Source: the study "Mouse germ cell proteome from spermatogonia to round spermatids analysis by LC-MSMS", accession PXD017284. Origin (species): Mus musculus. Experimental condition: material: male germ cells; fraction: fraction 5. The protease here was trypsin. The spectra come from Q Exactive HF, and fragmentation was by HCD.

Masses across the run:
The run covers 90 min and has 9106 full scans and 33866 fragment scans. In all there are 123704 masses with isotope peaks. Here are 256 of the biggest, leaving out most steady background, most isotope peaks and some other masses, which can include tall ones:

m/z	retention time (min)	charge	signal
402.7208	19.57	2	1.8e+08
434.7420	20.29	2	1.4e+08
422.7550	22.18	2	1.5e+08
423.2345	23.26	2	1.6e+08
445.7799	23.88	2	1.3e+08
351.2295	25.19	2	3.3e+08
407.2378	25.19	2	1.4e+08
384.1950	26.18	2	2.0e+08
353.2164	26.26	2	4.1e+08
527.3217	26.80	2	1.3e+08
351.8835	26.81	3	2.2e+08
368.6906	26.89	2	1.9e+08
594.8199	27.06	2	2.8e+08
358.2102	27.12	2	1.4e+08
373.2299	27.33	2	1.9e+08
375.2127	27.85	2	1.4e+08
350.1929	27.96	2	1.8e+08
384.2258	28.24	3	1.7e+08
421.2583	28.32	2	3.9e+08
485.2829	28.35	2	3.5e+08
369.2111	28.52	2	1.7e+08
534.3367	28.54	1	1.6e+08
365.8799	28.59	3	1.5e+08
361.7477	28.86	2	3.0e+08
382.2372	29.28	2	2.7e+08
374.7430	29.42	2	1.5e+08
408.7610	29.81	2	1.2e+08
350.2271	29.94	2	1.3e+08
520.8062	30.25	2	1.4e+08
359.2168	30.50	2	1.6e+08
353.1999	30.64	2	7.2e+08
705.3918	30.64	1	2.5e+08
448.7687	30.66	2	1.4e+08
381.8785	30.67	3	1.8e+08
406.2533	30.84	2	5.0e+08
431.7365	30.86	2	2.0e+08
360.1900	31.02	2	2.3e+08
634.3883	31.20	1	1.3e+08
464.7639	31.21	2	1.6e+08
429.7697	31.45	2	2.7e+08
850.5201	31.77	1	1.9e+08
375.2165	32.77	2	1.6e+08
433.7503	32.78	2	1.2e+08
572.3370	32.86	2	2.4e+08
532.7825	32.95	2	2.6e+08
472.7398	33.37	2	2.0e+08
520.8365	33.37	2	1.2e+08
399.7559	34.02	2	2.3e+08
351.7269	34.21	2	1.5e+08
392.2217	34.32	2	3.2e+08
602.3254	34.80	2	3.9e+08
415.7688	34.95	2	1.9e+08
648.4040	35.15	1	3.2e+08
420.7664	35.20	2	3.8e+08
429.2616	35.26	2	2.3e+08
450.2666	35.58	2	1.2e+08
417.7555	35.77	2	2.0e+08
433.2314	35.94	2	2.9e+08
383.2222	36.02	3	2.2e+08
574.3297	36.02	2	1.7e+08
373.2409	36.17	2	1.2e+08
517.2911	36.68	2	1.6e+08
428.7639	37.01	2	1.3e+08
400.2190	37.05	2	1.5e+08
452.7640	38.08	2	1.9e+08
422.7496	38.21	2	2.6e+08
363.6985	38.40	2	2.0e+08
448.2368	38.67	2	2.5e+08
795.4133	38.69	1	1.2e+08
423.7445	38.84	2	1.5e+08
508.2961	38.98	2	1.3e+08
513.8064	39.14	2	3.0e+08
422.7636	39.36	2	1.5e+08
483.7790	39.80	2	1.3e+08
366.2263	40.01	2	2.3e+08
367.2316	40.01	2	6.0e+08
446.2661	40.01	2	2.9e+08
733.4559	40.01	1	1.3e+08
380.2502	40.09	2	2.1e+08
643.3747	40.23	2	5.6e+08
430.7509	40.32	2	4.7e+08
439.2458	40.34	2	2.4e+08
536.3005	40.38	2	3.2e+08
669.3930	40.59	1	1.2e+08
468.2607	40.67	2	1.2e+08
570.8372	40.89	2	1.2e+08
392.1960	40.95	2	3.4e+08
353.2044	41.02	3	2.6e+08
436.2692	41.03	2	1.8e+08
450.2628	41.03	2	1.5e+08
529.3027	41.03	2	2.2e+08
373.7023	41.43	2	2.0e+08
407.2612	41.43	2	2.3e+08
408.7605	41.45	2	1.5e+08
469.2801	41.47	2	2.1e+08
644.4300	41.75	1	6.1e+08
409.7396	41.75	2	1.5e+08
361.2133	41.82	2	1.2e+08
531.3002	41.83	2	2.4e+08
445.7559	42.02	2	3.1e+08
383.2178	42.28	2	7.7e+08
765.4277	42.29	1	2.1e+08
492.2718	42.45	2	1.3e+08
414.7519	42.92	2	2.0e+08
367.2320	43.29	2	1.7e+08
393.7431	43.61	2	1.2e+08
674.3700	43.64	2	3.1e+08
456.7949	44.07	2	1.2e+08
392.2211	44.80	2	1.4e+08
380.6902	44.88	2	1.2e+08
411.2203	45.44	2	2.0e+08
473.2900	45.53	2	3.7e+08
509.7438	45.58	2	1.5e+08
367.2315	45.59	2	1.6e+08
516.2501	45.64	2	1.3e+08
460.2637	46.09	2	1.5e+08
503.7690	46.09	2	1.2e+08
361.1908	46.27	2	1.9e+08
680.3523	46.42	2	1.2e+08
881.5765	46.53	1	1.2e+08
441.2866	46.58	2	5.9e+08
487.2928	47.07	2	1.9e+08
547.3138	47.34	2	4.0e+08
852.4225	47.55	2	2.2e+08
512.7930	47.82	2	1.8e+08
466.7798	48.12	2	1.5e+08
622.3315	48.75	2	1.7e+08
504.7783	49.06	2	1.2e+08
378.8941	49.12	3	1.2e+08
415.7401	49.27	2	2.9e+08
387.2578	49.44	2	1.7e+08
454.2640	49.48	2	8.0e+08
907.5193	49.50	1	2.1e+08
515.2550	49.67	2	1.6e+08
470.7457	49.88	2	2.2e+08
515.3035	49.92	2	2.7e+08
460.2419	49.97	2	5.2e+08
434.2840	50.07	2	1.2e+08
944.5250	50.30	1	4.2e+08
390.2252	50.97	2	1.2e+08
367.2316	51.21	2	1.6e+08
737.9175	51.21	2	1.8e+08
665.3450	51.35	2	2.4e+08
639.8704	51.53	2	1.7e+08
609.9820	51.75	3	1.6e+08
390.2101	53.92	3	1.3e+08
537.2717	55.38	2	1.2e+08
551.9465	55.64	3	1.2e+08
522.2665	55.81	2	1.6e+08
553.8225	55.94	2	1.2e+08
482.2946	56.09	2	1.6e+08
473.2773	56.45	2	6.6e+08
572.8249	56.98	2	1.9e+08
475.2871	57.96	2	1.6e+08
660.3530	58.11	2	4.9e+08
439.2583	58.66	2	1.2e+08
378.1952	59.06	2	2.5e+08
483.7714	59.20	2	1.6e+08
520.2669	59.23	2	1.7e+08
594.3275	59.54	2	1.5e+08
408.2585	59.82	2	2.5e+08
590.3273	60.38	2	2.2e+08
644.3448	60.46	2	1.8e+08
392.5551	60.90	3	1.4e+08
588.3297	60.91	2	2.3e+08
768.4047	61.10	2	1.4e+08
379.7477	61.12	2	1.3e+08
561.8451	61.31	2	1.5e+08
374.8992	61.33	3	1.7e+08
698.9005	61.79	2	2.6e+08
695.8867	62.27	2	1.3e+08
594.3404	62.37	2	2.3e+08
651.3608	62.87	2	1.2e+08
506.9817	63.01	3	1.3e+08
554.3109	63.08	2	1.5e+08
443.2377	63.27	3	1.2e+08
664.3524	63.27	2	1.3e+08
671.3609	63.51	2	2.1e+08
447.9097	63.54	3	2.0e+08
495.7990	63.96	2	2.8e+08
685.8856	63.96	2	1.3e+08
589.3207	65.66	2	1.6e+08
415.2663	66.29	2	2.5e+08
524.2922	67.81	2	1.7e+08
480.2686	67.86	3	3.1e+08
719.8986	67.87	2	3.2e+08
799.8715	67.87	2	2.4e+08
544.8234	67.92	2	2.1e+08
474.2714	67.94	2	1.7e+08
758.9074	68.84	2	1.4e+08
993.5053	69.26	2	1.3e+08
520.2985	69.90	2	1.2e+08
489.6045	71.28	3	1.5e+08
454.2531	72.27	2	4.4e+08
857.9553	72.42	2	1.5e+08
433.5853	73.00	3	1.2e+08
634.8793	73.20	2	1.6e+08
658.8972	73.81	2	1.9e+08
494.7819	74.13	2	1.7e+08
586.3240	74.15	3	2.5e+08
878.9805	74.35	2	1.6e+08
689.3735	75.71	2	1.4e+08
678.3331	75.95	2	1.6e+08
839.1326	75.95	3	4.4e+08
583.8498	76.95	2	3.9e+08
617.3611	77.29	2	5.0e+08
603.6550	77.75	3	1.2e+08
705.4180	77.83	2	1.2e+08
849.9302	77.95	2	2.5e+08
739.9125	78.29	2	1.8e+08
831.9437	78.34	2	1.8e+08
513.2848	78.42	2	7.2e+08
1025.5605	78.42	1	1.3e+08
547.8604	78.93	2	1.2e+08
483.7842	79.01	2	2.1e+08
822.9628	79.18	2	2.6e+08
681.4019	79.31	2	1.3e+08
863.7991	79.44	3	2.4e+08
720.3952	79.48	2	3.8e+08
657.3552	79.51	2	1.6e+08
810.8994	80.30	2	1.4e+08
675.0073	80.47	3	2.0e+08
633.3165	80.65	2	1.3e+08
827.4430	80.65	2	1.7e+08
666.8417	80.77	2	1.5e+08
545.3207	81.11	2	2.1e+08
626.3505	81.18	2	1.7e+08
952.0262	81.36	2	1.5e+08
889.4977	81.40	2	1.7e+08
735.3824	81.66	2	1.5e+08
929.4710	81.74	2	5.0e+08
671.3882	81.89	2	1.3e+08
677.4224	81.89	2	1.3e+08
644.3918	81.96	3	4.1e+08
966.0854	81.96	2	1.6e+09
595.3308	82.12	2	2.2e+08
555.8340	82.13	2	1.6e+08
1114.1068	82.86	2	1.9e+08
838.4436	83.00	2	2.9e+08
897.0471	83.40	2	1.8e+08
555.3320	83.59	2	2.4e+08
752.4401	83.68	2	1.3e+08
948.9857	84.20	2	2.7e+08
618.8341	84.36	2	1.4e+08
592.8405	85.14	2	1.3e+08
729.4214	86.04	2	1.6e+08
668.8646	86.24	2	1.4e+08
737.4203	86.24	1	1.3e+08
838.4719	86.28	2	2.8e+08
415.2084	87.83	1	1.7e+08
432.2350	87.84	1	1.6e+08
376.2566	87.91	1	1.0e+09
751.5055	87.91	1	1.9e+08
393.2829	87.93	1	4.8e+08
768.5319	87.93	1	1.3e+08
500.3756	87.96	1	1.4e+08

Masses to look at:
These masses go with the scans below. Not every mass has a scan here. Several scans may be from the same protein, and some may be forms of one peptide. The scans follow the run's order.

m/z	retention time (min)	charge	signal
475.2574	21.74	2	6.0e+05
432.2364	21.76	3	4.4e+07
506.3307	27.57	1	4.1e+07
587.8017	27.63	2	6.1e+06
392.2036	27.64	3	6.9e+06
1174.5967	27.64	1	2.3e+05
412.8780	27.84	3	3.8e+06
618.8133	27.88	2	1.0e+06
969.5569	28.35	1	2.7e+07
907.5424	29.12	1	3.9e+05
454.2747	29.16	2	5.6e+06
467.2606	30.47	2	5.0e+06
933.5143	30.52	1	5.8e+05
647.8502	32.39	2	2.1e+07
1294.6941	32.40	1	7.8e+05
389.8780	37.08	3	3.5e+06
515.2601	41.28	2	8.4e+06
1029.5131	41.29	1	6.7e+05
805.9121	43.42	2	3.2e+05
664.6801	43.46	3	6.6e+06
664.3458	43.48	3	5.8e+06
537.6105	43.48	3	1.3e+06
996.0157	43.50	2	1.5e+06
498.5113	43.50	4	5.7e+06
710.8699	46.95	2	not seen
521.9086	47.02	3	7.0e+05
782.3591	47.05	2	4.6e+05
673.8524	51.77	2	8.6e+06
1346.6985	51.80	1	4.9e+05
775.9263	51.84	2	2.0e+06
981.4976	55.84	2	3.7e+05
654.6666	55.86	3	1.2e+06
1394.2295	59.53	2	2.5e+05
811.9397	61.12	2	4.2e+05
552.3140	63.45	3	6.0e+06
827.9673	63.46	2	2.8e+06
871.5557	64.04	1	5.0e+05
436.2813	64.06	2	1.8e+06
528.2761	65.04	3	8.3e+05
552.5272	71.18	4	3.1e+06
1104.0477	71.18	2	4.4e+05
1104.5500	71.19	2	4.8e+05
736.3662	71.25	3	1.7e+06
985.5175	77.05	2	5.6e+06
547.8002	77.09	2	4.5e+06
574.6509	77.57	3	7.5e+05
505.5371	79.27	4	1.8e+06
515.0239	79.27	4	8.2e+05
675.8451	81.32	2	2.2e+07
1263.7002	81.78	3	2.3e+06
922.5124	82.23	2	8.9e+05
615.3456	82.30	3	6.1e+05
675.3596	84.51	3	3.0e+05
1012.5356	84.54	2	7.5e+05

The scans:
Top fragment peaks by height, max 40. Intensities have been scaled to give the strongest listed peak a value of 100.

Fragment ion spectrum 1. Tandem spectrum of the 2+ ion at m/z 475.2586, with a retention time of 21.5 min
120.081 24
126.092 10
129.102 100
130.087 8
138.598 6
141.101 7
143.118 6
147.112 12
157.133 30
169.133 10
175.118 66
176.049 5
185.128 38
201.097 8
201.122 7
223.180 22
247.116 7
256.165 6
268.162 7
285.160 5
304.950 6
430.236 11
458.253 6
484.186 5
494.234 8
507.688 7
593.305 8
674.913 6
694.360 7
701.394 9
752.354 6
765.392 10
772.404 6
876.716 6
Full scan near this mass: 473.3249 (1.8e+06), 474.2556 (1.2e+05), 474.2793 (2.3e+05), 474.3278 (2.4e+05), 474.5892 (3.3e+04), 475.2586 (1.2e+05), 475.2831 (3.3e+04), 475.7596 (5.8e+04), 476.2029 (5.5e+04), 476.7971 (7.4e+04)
Peptide: LAATVATM(ox)R (prob. 0.99)
Annotation:
175.118,y1
494.234,y4
593.305,y5
694.360,y6
765.392,y7
185.128,b2
256.165,b3
701.394,y7-CH4SO
157.133,a2

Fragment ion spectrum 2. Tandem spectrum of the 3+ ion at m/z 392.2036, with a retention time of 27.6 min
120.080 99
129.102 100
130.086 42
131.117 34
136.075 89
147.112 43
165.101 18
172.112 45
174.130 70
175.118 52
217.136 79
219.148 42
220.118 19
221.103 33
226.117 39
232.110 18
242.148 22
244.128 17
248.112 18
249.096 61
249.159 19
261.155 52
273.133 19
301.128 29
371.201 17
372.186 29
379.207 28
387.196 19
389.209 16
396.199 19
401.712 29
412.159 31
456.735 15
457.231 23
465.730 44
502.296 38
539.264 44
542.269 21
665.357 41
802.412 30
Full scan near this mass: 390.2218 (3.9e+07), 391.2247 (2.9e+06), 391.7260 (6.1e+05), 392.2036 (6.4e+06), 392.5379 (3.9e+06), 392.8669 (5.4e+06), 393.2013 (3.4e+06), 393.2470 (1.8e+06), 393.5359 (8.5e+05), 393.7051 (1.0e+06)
Peptide: MLQHYLQNK (prob. 0.99)
Annotation:
147.112,y1
261.155,y2
389.209,y3
502.296,y4
665.357,y5
802.412,y6
401.712,y6^2
129.102,y1-H2O
130.086,y1-NH3
244.128,y2-NH3
371.201,y3-H2O
372.186,y3-NH3
457.231,y7-NH3^2
217.136,a2
379.207,internal LQH
542.269,internal LQHY
136.075,Imm-Y

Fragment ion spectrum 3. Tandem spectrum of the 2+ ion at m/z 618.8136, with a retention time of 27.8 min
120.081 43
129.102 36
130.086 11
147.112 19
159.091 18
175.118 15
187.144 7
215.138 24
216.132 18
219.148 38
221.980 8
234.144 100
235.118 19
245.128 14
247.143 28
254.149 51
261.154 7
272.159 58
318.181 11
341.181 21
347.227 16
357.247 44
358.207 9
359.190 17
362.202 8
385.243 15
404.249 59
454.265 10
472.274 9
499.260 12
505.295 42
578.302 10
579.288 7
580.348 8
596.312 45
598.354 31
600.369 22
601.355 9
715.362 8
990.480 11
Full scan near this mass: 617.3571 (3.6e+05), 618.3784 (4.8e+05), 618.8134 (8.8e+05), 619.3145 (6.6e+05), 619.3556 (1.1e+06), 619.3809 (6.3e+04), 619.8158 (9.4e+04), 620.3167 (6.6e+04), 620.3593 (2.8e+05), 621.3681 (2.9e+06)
Peptide: VFAWHPHTNK (prob. 0.99)
Annotation:
147.112,y1
261.154,y2
362.202,y3
499.260,y4
596.312,y5
990.480,y8
247.143,b2
318.181,b3
129.102,y1-H2O
130.086,y1-NH3
578.302,y5-H2O
579.288,y5-NH3
715.362,y6-H2O
219.148,a2
120.081,Imm-F
159.091,Imm-W

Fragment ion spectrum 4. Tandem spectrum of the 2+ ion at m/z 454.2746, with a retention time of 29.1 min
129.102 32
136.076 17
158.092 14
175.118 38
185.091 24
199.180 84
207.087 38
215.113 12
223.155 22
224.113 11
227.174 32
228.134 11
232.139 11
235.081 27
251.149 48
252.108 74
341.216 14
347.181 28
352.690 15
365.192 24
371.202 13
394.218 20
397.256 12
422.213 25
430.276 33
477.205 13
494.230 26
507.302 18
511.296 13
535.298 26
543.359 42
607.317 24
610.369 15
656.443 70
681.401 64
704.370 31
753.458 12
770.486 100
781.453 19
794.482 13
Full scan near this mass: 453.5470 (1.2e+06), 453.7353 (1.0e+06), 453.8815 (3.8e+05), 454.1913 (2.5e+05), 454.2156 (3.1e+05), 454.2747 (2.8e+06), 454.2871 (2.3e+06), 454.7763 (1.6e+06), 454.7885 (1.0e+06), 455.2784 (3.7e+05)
Peptide: HNLIVVGR (prob. 0.99)
Annotation:
175.118,y1
232.139,y2
430.276,y4
543.359,y5
656.443,y6
770.486,y7
252.108,b2
365.192,b3
158.092,y1-NH3
215.113,y2-NH3
753.458,y7-NH3
235.081,b2-NH3
347.181,b3-H2O
224.113,a2
228.134,internal NL
341.216,internal NLI
Further peaks fit a co-eluting peptide: LLAVNHLK, charge 2, m/z 454.29; its peaks: b2 227.174, y3 397.256, y4 511.296, y5 610.369, y6 681.401, y7 794.482

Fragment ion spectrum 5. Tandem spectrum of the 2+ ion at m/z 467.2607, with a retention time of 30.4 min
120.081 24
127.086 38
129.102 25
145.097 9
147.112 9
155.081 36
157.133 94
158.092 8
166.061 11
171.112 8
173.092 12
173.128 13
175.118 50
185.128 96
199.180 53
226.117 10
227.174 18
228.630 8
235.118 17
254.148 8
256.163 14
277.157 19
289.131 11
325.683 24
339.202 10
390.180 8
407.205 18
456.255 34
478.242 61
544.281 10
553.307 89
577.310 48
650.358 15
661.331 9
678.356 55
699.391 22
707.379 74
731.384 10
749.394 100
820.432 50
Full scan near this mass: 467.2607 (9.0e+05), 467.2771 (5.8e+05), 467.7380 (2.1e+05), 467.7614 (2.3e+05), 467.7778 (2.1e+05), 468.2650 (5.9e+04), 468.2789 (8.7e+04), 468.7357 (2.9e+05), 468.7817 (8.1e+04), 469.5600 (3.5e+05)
Compared with scan 1, this peptide measures about 16.00 Da lighter. The peaks in common include that scan's b2, b3 and y1. Moved by the same mass: that scan's y4 to 478.242, y5 to 577.310, y6 to 678.356, y7 to 749.394.
Peptide: LAATVATMR (prob. 0.99)
Annotation:
175.118,y1
407.205,y3
478.242,y4
577.310,y5
678.356,y6
749.394,y7
820.432,y8
185.128,b2
256.163,b3
158.092,y1-NH3
289.131,y2-NH3
390.180,y3-NH3
661.331,y6-NH3
731.384,y7-H2O
339.202,b4-H2O
157.133,a2
145.097,internal AT-CO
155.081,internal AT-H2O
171.112,internal VA
173.092,internal AT

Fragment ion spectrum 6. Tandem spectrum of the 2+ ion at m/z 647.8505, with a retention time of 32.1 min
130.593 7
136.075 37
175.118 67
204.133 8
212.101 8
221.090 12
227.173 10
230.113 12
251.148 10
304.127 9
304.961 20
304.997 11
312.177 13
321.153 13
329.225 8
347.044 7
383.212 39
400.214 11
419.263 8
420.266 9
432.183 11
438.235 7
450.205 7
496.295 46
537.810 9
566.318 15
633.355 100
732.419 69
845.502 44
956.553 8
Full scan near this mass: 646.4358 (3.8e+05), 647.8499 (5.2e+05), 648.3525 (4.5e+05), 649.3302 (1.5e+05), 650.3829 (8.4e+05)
Peptide: YGTQLVHLAHR (prob. 0.99)
Annotation:
175.118,y1
312.177,y2
383.212,y3
496.295,y4
633.355,y5
732.419,y6
845.502,y7
537.810,y9^2
566.318,y10^2
221.090,b2
304.127,b3-H2O
432.183,b4-H2O
212.101,internal TQ-H2O
230.113,internal TQ
251.148,internal HL
400.214,internal GTQL
136.075,Imm-Y

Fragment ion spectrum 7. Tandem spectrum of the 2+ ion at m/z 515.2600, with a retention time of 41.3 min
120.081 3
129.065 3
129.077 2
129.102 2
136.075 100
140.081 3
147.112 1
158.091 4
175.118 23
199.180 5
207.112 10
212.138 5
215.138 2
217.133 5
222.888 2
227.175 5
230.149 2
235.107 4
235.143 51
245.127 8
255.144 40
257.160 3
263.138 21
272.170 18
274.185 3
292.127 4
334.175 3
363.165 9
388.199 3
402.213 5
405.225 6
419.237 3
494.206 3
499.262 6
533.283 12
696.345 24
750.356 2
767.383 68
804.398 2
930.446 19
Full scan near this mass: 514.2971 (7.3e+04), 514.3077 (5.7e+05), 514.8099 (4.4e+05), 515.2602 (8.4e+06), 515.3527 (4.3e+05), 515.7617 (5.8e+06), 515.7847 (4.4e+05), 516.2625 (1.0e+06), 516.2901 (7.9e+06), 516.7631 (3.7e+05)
Peptide: VYAYQMVR (prob. 0.99)
Annotation:
175.118,y1
274.185,y2
405.225,y3
533.283,y4
696.345,y5
767.383,y6
930.446,y7
263.138,b2
334.175,b3
158.091,y1-NH3
257.160,y2-NH3
388.199,y3-NH3
750.356,y6-NH3
245.127,b2-H2O
235.143,a2
207.112,internal YA-CO
235.107,internal YA
292.127,internal YQ
363.165,internal AYQ
494.206,internal AYQM
136.075,Imm-Y

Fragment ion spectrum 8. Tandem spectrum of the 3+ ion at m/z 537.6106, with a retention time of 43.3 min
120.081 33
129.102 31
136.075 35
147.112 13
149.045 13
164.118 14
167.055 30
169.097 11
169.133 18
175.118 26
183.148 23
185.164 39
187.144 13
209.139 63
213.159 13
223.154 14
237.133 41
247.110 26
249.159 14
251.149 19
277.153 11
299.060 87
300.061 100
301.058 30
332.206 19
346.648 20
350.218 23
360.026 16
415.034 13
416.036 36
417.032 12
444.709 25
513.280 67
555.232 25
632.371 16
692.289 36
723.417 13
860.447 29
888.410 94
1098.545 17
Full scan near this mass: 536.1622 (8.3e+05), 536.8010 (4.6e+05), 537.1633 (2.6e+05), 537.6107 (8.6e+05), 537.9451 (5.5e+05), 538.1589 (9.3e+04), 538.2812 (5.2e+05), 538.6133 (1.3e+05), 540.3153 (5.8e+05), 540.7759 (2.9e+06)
Peptide: HVIYPIPVHC(cam)YGR (prob. 0.99)
Annotation:
175.118,y1
555.232,y4
692.289,y5
346.648,y5^2
888.410,y7
444.709,y7^2
1098.545,y9
237.133,b2
350.218,b3
513.280,b4
723.417,b6
332.206,b3-H2O
209.139,a2
185.164,internal VI-CO
213.159,internal VI
249.159,internal IY-CO
277.153,internal IY
136.075,Imm-Y

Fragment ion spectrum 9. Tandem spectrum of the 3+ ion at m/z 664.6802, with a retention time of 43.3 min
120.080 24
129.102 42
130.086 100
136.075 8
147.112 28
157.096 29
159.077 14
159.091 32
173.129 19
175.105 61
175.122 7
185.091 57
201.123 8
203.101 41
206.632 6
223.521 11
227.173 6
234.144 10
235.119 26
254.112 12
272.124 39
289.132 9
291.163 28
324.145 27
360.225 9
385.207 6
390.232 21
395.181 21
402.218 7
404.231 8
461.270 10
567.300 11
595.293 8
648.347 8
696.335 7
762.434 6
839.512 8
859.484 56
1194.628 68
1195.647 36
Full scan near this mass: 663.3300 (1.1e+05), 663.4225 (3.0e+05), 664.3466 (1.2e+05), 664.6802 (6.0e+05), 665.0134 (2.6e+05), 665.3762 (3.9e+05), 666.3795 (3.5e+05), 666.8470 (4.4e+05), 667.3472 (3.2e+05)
Peptide: TTSLAWHPTHPSTLAVGSK picked at isotope +1 (prob. 0.99)
Annotation:
147.112,y1
234.144,y2
291.163,y3
390.232,y4
461.270,y5
762.434,y8
859.484,y9
1194.628,y12
203.101,b2
129.102,y1-H2O
130.086,y1-NH3
185.091,b2-H2O
272.124,b3-H2O
385.207,b4-H2O
175.105,a2
157.096,internal VG
173.129,internal SL-CO
201.123,internal SL
235.119,internal HP
324.145,internal WH
395.181,internal AWH
159.091,Imm-W

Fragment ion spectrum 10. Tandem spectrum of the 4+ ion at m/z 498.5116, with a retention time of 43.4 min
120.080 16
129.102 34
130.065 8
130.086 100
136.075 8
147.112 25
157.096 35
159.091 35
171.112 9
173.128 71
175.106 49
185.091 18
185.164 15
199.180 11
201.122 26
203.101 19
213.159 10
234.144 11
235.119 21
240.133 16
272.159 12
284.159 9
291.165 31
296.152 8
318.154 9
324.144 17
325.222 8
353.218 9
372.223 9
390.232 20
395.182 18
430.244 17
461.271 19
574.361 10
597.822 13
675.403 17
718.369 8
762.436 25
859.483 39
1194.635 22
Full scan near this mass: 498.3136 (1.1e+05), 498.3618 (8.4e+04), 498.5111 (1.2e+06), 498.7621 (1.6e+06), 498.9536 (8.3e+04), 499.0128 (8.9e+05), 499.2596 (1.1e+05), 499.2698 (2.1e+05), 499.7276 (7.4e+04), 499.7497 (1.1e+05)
Peptide: TTSLAWHPTHPSTLAVGSK (prob. 0.99)
Annotation:
147.112,y1
234.144,y2
291.165,y3
390.232,y4
461.271,y5
574.361,y6
675.403,y7
762.436,y8
859.483,y9
430.244,y9^2
1194.635,y12
597.822,y12^2
203.101,b2
129.102,y1-H2O
130.086,y1-NH3
372.223,y4-H2O
185.091,b2-H2O
175.106,a2
157.096,internal VG
171.112,internal AV
173.128,internal SL-CO
201.122,internal SL
235.119,internal HP
272.159,internal SLA
324.144,internal WH
395.182,internal AWH
159.091,Imm-W

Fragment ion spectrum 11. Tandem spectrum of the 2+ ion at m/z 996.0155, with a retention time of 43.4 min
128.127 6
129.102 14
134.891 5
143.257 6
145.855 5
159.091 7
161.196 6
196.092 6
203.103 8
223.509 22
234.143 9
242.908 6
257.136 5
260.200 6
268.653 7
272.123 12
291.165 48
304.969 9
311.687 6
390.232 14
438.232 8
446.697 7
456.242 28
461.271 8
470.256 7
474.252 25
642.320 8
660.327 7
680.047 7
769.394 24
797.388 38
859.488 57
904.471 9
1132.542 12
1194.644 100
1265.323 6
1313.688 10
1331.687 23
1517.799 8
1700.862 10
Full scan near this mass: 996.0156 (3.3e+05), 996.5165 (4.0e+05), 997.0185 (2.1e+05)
The same neutral mass as scan 10, in a different charge state and at about the same time. The peaks in common include scan 10's b2, y2, y3, y4, y5, y9 and y12.
Peptide: TTSLAWHPTHPSTLAVGSK (prob. 0.99)
Annotation:
234.143,y2
291.165,y3
390.232,y4
461.271,y5
859.488,y9
1194.644,y12
1331.687,y13
1517.799,y14
203.103,b2
474.252,b5
660.327,b6
797.388,b7
1132.542,b10
1700.862,b16
129.102,y1-H2O
1313.688,y13-H2O
272.123,b3-H2O
456.242,b5-H2O
642.320,b6-H2O
769.394,a7
470.256,internal PSTLA
159.091,Imm-W

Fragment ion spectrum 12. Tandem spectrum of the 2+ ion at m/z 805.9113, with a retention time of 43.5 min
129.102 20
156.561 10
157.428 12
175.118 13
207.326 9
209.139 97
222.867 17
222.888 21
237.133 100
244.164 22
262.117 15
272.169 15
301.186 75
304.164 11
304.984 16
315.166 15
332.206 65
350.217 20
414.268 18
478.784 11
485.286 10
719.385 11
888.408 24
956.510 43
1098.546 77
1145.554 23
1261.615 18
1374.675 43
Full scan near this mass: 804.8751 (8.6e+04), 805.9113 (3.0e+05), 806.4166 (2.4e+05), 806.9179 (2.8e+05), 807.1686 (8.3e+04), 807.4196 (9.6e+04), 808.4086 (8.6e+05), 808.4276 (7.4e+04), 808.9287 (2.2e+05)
Same neutral mass as scan 8, in a different charge state and at about the same time. The peaks in common include scan 8's b2, b3, y1, y7 and y9.
Peptide: HVIYPIPVHC(cam)YGR (prob. 0.90)
Annotation:
175.118,y1
888.408,y7
1098.546,y9
1261.615,y10
1374.675,y11
237.133,b2
350.217,b3
332.206,b3-H2O
209.139,a2

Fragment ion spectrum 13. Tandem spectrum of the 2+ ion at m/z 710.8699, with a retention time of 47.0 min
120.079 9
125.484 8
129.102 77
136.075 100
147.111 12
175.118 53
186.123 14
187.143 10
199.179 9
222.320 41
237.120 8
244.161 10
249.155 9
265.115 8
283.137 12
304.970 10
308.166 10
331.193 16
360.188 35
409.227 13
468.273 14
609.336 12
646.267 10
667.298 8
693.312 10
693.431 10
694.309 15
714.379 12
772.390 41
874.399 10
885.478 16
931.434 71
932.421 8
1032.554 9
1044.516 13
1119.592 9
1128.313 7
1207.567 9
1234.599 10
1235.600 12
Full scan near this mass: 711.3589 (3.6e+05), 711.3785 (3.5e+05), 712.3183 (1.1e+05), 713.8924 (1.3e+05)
Peptide: GKDSFLYSLPHR picked at isotope +1 (prob. 0.99)
Annotation:
175.118,y1
409.227,y3
609.336,y5
772.390,y6
885.478,y7
1032.554,y8
1119.592,y9
1234.599,y10
186.123,b2
283.137,b3-H2O
120.079,Imm-F
136.075,Imm-Y
1235.600,y10 iso1

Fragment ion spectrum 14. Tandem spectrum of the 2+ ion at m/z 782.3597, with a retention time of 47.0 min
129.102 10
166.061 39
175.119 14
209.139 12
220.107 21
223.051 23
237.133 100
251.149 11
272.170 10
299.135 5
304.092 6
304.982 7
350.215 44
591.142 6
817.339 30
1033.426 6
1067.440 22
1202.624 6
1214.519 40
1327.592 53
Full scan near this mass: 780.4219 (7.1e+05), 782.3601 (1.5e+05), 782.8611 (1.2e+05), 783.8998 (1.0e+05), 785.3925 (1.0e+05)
Peptide: VHLFSYPC(cam)C(cam)QPR (prob. 0.99)
Annotation:
175.119,y1
272.170,y2
817.339,y6
1067.440,y8
1214.519,y9
1327.592,y10
237.133,b2
350.215,b3
209.139,a2
251.149,internal HL

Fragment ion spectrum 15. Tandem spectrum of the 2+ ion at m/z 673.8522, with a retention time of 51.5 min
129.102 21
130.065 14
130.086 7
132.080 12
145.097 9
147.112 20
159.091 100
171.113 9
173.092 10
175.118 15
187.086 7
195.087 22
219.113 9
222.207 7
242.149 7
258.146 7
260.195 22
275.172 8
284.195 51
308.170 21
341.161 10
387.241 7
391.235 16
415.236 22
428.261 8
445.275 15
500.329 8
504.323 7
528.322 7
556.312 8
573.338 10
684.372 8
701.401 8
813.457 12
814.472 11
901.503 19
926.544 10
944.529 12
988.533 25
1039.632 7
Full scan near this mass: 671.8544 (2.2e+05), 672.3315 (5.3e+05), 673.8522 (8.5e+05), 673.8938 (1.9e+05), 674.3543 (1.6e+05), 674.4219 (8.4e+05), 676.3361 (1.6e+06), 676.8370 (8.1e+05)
Peptide: ATWSSLQQGLQK (prob. 0.99)
Annotation:
147.112,y1
275.172,y2
445.275,y4
573.338,y5
701.401,y6
814.472,y7
901.503,y8
988.533,y9
173.092,b2
129.102,y1-H2O
130.086,y1-NH3
258.146,y2-NH3
556.312,y5-NH3
684.372,y6-NH3
341.161,b3-H2O
145.097,a2
171.113,internal GL
242.149,internal LQ
159.091,Imm-W

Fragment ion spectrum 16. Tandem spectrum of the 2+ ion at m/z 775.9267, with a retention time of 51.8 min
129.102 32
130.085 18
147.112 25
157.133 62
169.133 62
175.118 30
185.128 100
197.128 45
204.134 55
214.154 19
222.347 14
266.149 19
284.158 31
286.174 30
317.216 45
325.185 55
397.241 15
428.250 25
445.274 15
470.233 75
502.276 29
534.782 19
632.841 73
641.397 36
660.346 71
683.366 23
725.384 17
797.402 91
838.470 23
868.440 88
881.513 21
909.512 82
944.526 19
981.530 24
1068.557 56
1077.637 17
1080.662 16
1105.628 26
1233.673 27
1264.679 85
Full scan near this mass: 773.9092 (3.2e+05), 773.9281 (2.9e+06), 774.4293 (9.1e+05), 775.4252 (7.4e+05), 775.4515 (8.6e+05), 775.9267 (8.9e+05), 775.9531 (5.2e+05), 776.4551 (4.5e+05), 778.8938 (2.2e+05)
Peptide: ALTPVSIAHGTPVMR picked at isotope +1 (prob. 0.99)
Annotation:
175.118,y1
502.276,y4
660.346,y6
797.402,y7
868.440,y8
981.530,y9
1068.557,y10
534.782,y10^2
1264.679,y12
632.841,y12^2
683.366,y13^2
185.128,b2
286.174,b3
157.133,a2
169.133,internal PV-CO
197.128,internal PV
266.149,internal PVS-H2O
284.158,internal PVS
397.241,internal PVSI

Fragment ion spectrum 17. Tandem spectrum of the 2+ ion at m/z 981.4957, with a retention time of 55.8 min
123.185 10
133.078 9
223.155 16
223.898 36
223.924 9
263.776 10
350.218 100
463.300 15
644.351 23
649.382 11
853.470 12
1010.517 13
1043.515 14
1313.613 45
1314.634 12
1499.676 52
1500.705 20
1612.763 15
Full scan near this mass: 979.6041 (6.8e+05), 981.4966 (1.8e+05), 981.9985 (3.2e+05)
Peptide: LVHLWSSETHQPVWSR (prob. 0.90)
Annotation:
644.351,y5
1010.517,y8
1313.613,y11
1499.676,y12
1612.763,y13
350.218,b3
463.300,b4
649.382,b5

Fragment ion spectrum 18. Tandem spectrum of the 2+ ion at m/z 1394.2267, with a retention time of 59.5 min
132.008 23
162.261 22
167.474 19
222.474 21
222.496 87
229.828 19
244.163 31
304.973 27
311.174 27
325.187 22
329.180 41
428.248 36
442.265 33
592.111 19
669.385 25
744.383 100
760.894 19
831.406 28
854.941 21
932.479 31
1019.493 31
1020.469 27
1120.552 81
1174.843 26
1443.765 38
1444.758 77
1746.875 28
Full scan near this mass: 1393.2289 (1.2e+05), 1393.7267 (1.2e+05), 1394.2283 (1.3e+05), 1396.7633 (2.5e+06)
Peptide: ISAVAVQSVNAGTGSPLITSTSPASASSPK picked at isotope +2 (prob. 0.90)
Annotation:
244.163,y2
744.383,y8
831.406,y9
932.479,y10
1019.493,y11
1120.552,y12
1443.765,y15
442.265,b5
669.385,b7
329.180,internal SAVA
1444.758,y15 iso1

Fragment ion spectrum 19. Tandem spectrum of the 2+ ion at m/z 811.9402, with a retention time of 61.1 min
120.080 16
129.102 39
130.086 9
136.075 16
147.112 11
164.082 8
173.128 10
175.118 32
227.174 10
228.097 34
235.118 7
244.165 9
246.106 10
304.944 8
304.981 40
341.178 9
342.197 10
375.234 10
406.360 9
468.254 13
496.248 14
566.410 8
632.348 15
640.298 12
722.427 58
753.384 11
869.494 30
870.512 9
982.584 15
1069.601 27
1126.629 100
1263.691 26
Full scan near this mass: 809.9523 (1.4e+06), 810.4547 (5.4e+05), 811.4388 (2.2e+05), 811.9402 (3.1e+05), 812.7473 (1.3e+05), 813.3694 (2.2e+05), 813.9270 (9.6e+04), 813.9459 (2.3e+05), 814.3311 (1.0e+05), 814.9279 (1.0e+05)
Peptide: ASSLHGSLFPHLSLR picked at isotope +1 (prob. 0.99)
Annotation:
175.118,y1
375.234,y3
722.427,y6
869.494,y7
982.584,y8
1069.601,y9
1126.629,y10
1263.691,y11
632.348,y11^2
246.106,b3
496.248,b5
640.298,b7
753.384,b8
228.097,b3-H2O
341.178,b4-H2O
468.254,a5
235.118,internal PH
120.080,Imm-F

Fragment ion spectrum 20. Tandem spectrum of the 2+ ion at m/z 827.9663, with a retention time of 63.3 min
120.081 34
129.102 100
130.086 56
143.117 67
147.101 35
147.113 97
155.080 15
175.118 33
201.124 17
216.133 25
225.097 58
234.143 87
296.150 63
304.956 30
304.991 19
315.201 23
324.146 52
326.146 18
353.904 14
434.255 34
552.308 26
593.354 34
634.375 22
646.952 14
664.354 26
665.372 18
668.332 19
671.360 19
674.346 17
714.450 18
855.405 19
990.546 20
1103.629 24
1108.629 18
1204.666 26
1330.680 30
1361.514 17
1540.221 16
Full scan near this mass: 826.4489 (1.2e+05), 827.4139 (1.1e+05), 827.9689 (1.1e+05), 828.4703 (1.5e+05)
Peptide: LLSHTIQLDSLSLSK (prob. 0.99)
Annotation:
147.113,y1
234.143,y2
434.255,y4
634.375,y6
990.546,y9
1103.629,y10
1204.666,y11
671.360,y12^2
552.308,b5
129.102,y1-H2O
130.086,y1-NH3
216.133,y2-H2O
326.146,internal SHT

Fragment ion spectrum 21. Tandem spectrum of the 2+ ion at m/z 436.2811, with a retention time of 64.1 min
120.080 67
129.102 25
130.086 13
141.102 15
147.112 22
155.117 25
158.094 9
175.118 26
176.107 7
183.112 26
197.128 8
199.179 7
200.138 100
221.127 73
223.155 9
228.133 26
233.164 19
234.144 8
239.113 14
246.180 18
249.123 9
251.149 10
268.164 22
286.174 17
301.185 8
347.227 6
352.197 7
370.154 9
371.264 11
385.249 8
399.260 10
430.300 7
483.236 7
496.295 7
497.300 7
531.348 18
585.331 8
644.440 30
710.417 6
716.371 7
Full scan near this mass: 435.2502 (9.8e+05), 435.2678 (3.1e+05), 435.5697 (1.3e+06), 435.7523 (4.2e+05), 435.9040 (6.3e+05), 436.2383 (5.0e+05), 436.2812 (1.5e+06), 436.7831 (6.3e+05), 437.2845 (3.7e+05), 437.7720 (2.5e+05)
Peptide: NILTAIVK (prob. 0.99)
Annotation:
147.112,y1
246.180,y2
430.300,y4
531.348,y5
228.133,b2
129.102,y1-H2O
130.086,y1-NH3
200.138,a2
268.164,internal LTA-H2O
286.174,internal LTA
399.260,internal ILTA

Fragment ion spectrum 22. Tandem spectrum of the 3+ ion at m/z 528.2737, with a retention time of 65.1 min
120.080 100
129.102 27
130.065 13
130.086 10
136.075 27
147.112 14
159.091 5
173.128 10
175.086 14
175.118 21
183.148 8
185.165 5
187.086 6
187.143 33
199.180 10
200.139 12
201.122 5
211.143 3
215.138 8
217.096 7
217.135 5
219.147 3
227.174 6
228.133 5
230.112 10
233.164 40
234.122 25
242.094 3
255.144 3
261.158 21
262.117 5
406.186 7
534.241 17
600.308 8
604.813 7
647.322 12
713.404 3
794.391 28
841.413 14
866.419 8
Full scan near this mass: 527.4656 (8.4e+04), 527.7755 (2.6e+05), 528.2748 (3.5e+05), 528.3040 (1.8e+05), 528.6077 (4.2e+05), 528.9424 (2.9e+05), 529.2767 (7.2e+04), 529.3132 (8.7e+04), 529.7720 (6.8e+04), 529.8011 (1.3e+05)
Peptide: NFITQLSHMNHLK (prob. 0.65)
Annotation:
147.112,y1
866.419,y7
604.813,y10^2
262.117,b2
129.102,y1-H2O
130.086,y1-NH3
234.122,a2
120.080,Imm-F

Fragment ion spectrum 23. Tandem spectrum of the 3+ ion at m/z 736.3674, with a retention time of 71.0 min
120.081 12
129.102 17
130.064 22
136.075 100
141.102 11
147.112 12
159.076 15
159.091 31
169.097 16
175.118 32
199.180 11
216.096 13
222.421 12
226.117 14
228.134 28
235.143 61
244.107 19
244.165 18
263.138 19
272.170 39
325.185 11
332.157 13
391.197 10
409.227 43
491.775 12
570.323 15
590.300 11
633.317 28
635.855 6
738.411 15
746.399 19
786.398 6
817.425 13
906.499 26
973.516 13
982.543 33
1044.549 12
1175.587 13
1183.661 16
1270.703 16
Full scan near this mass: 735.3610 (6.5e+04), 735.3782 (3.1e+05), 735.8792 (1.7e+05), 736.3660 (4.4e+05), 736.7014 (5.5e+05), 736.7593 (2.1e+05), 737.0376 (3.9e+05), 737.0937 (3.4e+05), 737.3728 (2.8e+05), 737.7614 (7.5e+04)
Peptide: VYSASQWDSPLNLISHPHR (prob. 0.99)
Annotation:
175.118,y1
409.227,y3
633.317,y5
746.399,y6
973.516,y8
1183.661,y10
1270.703,y11
635.855,y11^2
786.398,y13^2
263.138,b2
332.157,b3-H2O
235.143,a2
159.076,internal SA
216.096,internal SQ
228.134,internal LN
325.185,internal PLN
136.075,Imm-Y
159.091,Imm-W

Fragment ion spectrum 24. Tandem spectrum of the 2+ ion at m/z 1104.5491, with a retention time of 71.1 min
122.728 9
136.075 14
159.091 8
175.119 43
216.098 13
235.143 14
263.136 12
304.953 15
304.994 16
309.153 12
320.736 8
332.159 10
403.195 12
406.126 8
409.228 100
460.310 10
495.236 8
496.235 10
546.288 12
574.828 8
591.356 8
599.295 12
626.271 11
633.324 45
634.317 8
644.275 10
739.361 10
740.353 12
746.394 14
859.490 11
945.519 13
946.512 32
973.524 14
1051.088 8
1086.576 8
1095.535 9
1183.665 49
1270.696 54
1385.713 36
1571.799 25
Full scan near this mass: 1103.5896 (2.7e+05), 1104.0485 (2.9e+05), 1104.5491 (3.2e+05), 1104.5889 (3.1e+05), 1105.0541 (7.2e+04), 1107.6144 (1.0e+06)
Peptide: VYSASQWDSPLNLISHPHR picked at isotope +1 (prob. 0.99)
Annotation:
175.119,y1
409.228,y3
546.288,y4
633.324,y5
746.394,y6
859.490,y7
973.524,y8
1183.665,y10
1270.696,y11
1385.713,y12
1571.799,y13
263.136,b2
332.159,b3-H2O
403.195,b4-H2O
235.143,a2
1095.535,parent-NH3^2
216.098,internal SQ
136.075,Imm-Y
159.091,Imm-W

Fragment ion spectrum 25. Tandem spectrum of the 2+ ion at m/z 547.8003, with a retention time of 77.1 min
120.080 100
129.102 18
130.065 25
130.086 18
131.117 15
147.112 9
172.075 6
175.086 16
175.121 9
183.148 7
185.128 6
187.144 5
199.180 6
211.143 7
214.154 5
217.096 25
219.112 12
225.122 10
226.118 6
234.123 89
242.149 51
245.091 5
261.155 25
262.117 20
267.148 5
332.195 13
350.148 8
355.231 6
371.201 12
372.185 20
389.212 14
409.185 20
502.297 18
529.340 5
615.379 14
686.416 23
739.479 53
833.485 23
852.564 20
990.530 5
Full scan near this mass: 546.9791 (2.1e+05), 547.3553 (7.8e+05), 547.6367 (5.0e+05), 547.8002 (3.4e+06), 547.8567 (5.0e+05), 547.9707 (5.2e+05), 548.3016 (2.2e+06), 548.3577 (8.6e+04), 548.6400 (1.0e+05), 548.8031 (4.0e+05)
Peptide: NFFALLQNK (prob. 0.99)
Annotation:
147.112,y1
261.155,y2
389.212,y3
502.297,y4
615.379,y5
686.416,y6
833.485,y7
262.117,b2
409.185,b3
129.102,y1-H2O
130.086,y1-NH3
371.201,y3-H2O
372.185,y3-NH3
245.091,b2-NH3
234.123,a2
185.128,internal AL
214.154,internal LQ-CO
219.112,internal FA
242.149,internal LQ
332.195,internal FAL
355.231,internal LLQ
120.080,Imm-F

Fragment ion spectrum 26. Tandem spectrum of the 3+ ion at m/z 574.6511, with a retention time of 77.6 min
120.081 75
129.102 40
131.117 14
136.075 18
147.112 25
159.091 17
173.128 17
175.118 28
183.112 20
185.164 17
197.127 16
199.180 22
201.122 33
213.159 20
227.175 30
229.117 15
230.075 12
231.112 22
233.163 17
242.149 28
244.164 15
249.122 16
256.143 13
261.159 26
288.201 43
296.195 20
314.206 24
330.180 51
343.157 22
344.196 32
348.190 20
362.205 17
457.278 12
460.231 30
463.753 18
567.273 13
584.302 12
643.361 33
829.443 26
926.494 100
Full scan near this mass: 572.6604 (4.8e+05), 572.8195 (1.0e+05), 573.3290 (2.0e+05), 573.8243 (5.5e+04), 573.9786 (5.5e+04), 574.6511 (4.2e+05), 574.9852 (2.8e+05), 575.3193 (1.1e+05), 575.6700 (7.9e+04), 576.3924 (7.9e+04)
Peptide: LDNLQLVPWGWRPK (prob. 0.99)
Annotation:
147.112,y1
244.164,y2
643.361,y5
829.443,y6
926.494,y7
463.753,y7^2
229.117,b2
343.157,b3
584.302,b5
129.102,y1-H2O
567.273,b5-NH3
201.122,a2
159.091,Imm-W

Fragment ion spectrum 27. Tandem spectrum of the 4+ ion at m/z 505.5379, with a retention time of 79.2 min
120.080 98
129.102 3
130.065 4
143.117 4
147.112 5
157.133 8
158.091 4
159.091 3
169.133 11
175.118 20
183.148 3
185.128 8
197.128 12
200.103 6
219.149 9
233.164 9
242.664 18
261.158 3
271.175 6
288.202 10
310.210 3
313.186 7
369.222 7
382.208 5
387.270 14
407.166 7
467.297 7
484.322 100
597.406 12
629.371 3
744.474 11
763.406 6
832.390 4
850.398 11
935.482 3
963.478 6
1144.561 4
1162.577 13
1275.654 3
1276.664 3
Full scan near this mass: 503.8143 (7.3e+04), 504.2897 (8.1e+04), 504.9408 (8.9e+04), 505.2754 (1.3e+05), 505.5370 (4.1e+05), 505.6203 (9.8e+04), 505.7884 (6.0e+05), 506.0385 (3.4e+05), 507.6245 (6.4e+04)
Peptide: IAQPGDHVSVTGIFLPVLR (prob. 0.99)
Annotation:
175.118,y1
288.202,y2
387.270,y3
484.322,y4
242.664,y4^2
597.406,y5
744.474,y6
185.128,b2
313.186,b3
1162.577,b12
1275.654,b13
158.091,y1-NH3
271.175,y2-NH3
467.297,y4-NH3
1144.561,b12-H2O
157.133,a2
169.133,internal PV-CO
197.128,internal PV
200.103,internal AQ
233.164,internal IF-CO
261.158,internal IF
310.210,internal LPV
407.166,internal PGDH
120.080,Imm-F
1276.664,b13 iso1

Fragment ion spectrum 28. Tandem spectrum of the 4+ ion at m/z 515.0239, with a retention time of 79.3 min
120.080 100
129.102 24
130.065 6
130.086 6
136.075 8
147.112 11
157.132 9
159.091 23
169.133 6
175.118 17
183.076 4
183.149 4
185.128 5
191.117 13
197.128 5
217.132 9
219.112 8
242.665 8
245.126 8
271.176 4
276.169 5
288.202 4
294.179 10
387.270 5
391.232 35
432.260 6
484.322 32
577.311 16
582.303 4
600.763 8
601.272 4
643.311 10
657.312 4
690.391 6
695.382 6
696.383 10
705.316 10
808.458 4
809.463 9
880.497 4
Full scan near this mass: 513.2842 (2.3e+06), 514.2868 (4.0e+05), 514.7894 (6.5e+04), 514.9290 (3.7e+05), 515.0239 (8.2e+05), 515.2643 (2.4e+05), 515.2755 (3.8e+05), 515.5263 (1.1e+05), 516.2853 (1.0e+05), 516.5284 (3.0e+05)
Peptide: IAQPGDHVSVTGIFLPVLR with a calcium ion in place of two protons (+37.947 Da); the site is not settled (prob. 0.40)
Annotation:
175.118,y1
288.202,y2
387.270,y3
484.322,y4
242.665,y4^2
582.303,y16^3
185.128,b2
600.763,b12^2
657.312,b13^2
271.176,y2-NH3
157.132,a2
169.133,internal PV-CO
197.128,internal PV
120.080,Imm-F

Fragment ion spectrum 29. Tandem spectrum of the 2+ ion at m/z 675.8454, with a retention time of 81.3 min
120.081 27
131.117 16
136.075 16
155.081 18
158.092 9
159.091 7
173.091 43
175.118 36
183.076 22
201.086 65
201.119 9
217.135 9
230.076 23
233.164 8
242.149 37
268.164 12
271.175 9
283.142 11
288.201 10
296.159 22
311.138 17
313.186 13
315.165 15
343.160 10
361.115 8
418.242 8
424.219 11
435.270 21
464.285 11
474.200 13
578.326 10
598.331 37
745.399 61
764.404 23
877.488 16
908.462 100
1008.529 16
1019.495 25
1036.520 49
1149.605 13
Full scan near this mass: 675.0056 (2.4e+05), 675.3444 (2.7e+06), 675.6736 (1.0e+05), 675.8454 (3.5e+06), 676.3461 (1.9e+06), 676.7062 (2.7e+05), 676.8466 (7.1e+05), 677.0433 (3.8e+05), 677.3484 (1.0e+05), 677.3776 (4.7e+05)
Peptide: GGDIMIWNFGIK (prob. 0.95)
Annotation:
464.285,y4
578.326,y5
764.404,y6
877.488,y7
1008.529,y8
230.076,b3
343.160,b4
474.200,b5
315.165,a4
120.081,Imm-F
159.091,Imm-W
Further peaks fit a co-eluting peptide: EALQYFYFLR, charge 2, m/z 675.35; its peaks: y1 175.118, b2 201.086, y2 288.201, y3 435.270, y4 598.331, y5 745.399, y6 908.462, y7 1036.520, y8 1149.605

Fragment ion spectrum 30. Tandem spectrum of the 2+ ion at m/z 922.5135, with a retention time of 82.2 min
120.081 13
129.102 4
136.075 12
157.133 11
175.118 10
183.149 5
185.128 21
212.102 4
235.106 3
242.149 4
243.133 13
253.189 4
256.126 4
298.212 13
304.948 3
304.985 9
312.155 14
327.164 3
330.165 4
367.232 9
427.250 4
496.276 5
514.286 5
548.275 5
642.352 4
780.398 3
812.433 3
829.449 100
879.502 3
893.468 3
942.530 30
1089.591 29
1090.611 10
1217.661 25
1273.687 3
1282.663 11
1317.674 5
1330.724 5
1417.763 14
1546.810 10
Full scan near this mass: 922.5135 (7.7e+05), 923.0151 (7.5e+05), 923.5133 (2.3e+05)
Peptide: ALIESLQFLPALNSATR (prob. 0.99)
Annotation:
175.118,y1
548.275,y5
829.449,y8
942.530,y9
1089.591,y10
1217.661,y11
1330.724,y12
1417.763,y13
1546.810,y14
185.128,b2
298.212,b3
427.250,b4
514.286,b5
812.433,y8-NH3
496.276,b5-H2O
157.133,a2
242.149,internal LQ
243.133,internal IE
312.155,internal IES-H2O
330.165,internal IES
120.081,Imm-F

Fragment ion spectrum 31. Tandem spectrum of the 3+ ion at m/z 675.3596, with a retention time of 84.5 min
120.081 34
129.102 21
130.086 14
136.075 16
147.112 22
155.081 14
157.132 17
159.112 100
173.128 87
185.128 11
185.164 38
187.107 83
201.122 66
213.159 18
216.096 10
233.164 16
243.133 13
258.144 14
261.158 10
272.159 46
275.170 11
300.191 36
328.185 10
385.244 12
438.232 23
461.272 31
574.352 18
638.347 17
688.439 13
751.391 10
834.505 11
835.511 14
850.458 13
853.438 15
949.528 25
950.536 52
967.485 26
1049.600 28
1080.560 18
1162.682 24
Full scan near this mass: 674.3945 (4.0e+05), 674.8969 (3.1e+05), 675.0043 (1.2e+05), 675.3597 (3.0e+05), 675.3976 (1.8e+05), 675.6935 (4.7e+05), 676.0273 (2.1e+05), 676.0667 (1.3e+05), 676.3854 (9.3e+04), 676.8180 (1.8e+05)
Peptide: SLAILESMVLNSQSLYQK (prob. 0.99)
Annotation:
147.112,y1
275.170,y2
438.232,y3
638.347,y5
853.438,y7
967.485,y8
1080.560,y9
201.122,b2
272.159,b3
385.244,b4
129.102,y1-H2O
130.086,y1-NH3
258.144,y2-NH3
173.128,a2
136.075,Imm-Y

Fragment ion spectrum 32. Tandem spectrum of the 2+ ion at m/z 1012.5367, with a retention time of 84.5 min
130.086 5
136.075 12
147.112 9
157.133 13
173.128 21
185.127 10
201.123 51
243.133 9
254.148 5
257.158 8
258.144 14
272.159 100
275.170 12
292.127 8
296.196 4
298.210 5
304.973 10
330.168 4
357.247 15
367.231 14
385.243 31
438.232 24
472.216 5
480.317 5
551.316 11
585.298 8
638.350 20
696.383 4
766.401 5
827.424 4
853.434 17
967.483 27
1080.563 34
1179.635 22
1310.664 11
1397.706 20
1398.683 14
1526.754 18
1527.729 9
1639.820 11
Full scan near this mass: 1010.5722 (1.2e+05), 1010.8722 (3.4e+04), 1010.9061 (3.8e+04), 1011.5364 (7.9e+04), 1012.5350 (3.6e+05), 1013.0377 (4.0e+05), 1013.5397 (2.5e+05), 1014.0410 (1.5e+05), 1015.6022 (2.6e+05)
Same neutral mass as scan 31, in a different charge state and at about the same time. The peaks in common include scan 31's b4, y1, y2, y3, y5, y7, y8 and y9.
Peptide: SLAILESMVLNSQSLYQK (prob. 0.99)
Annotation:
147.112,y1
275.170,y2
438.232,y3
551.316,y4
638.350,y5
766.401,y6
853.434,y7
967.483,y8
1080.563,y9
1179.635,y10
1310.664,y11
1397.706,y12
1526.754,y13
1639.820,y14
201.123,b2
272.159,b3
385.243,b4
130.086,y1-NH3
257.158,y2-H2O
258.144,y2-NH3
254.148,b3-H2O
367.231,b4-H2O
480.317,b5-H2O
696.383,b7-H2O
827.424,b8-H2O
173.128,a2
357.247,a4
157.133,internal LA-CO
185.127,internal LA
243.133,internal LE
292.127,internal YQ
298.210,internal LAI
136.075,Imm-Y

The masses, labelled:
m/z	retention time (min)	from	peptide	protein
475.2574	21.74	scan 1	LAATVATM(ox)R	Cog7
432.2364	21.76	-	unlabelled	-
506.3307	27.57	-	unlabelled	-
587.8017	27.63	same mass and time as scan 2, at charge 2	MLQHYLQNK	Nup188
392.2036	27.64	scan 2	MLQHYLQNK	Nup188
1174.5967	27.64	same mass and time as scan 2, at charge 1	MLQHYLQNK	Nup188
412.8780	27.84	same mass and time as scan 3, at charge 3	VFAWHPHTNK	Aaas
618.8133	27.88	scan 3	VFAWHPHTNK	Aaas
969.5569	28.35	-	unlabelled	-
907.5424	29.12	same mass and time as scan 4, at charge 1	HNLIVVGR	Ddb2
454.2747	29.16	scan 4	HNLIVVGR	Ddb2
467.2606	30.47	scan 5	LAATVATMR	Cog7
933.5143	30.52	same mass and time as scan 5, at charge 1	LAATVATMR	Cog7
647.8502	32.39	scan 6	YGTQLVHLAHR	Mcm7
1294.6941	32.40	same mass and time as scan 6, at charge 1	YGTQLVHLAHR	Mcm7
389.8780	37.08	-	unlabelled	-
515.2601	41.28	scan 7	VYAYQMVR	Mlh1
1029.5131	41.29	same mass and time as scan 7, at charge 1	VYAYQMVR	Mlh1
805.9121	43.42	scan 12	HVIYPIPVHC(cam)YGR	Pramel3a
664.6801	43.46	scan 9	TTSLAWHPTHPSTLAVGSK picked at isotope +1	Ddb2
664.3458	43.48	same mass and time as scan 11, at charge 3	TTSLAWHPTHPSTLAVGSK	Ddb2
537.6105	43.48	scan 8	HVIYPIPVHC(cam)YGR	Pramel3a
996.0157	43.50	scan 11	TTSLAWHPTHPSTLAVGSK	Ddb2
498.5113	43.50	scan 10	TTSLAWHPTHPSTLAVGSK	Ddb2
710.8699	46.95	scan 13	GKDSFLYSLPHR picked at isotope +1	Ddb2
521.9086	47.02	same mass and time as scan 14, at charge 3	VHLFSYPC(cam)C(cam)QPR	Eml2 (or a close relative)
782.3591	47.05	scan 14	VHLFSYPC(cam)C(cam)QPR	Eml2 (or a close relative)
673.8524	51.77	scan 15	ATWSSLQQGLQK	Ddb2
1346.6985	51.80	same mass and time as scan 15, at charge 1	ATWSSLQQGLQK	Ddb2
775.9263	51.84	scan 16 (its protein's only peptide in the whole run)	ALTPVSIAHGTPVMR picked at isotope +1	Elf2 (rests on one peptide)
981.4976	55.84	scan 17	LVHLWSSETHQPVWSR	Eml2 (or a close relative)
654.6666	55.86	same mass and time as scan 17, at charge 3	LVHLWSSETHQPVWSR	Eml2 (or a close relative)
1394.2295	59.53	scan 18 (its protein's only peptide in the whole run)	ISAVAVQSVNAGTGSPLITSTSPASASSPK picked at isotope +2	Elf2 (rests on one peptide)
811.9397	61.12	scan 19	ASSLHGSLFPHLSLR picked at isotope +1	Aaas
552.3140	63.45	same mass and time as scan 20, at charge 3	LLSHTIQLDSLSLSK	Pramel3a
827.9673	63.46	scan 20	LLSHTIQLDSLSLSK	Pramel3a
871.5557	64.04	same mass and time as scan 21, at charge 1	NILTAIVK	Pramel3a
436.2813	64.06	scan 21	NILTAIVK	Pramel3a
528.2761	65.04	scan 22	NFITQLSHMNHLK (uncertain)	Pramel3a, if the peptide is right
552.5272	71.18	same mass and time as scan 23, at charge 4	VYSASQWDSPLNLISHPHR	Ddb2
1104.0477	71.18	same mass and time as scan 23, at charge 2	VYSASQWDSPLNLISHPHR	Ddb2
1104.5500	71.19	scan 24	VYSASQWDSPLNLISHPHR picked at isotope +1	Ddb2
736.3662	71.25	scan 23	VYSASQWDSPLNLISHPHR	Ddb2
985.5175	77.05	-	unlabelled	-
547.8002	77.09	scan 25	NFFALLQNK	Pramel3a
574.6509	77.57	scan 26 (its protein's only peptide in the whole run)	LDNLQLVPWGWRPK	Zmynd19 (rests on one peptide)
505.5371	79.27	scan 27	IAQPGDHVSVTGIFLPVLR	Mcm7
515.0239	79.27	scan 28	IAQPGDHVSVTGIFLPVLR with a calcium ion in place of two protons (+37.947 Da) (unlocalised) (only a guess)	Mcm7, if the peptide is right
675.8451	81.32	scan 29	GGDIMIWNFGIK	Ddb2
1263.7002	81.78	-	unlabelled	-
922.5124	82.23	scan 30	ALIESLQFLPALNSATR	Pramel3a
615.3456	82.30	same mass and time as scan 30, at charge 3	ALIESLQFLPALNSATR	Pramel3a
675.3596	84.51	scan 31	SLAILESMVLNSQSLYQK	Elmo2
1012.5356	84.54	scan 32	SLAILESMVLNSQSLYQK	Elmo2

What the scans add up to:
- Scans 3 and 19: 2 peptides of Aladin (Aaas, P58742). These scans cover residues 121-135 and 156-165 of its 546 residues.
- Scans 4, 9, 10, 11, 13, 15, 23, 24 and 29: 6 peptides of DNA damage-binding protein 2 (Ddb2, Q99J79). These scans cover residues 81-92, 114-144, 277-288, 314-332 and 348-355 of its 432 residues.
- Scans 6 and 27: 2 peptides of DNA replication licensing factor MCM7 (Mcm7, Q61881). These scans cover residues 33-43 and 264-282 of its 719 residues. Scan 28 may belong here too.
- Scans 8, 12, 20, 21, 25 and 30: 5 peptides of PRAME like 3A (Pramel3a, Q99M97). These scans cover residues 50-57, 81-97, 176-184, 235-249 and 412-424 of its 462 residues. Scan 22 may belong here too.
- Scans 14 and 17: 2 peptides of Isoform 3 of Echinoderm microtubule-associated protein-like 2 (Eml2, Q7TNG5-3). These scans cover residues 592-607 and 789-800 of its 841 residues. Each could also come from a close relative.
- Scans 16 and 18: 2 peptides of ETS-related transcription factor Elf-2 (Elf2, Q9JHC9). These scans cover residues 405-434 and 497-511 of its 593 residues.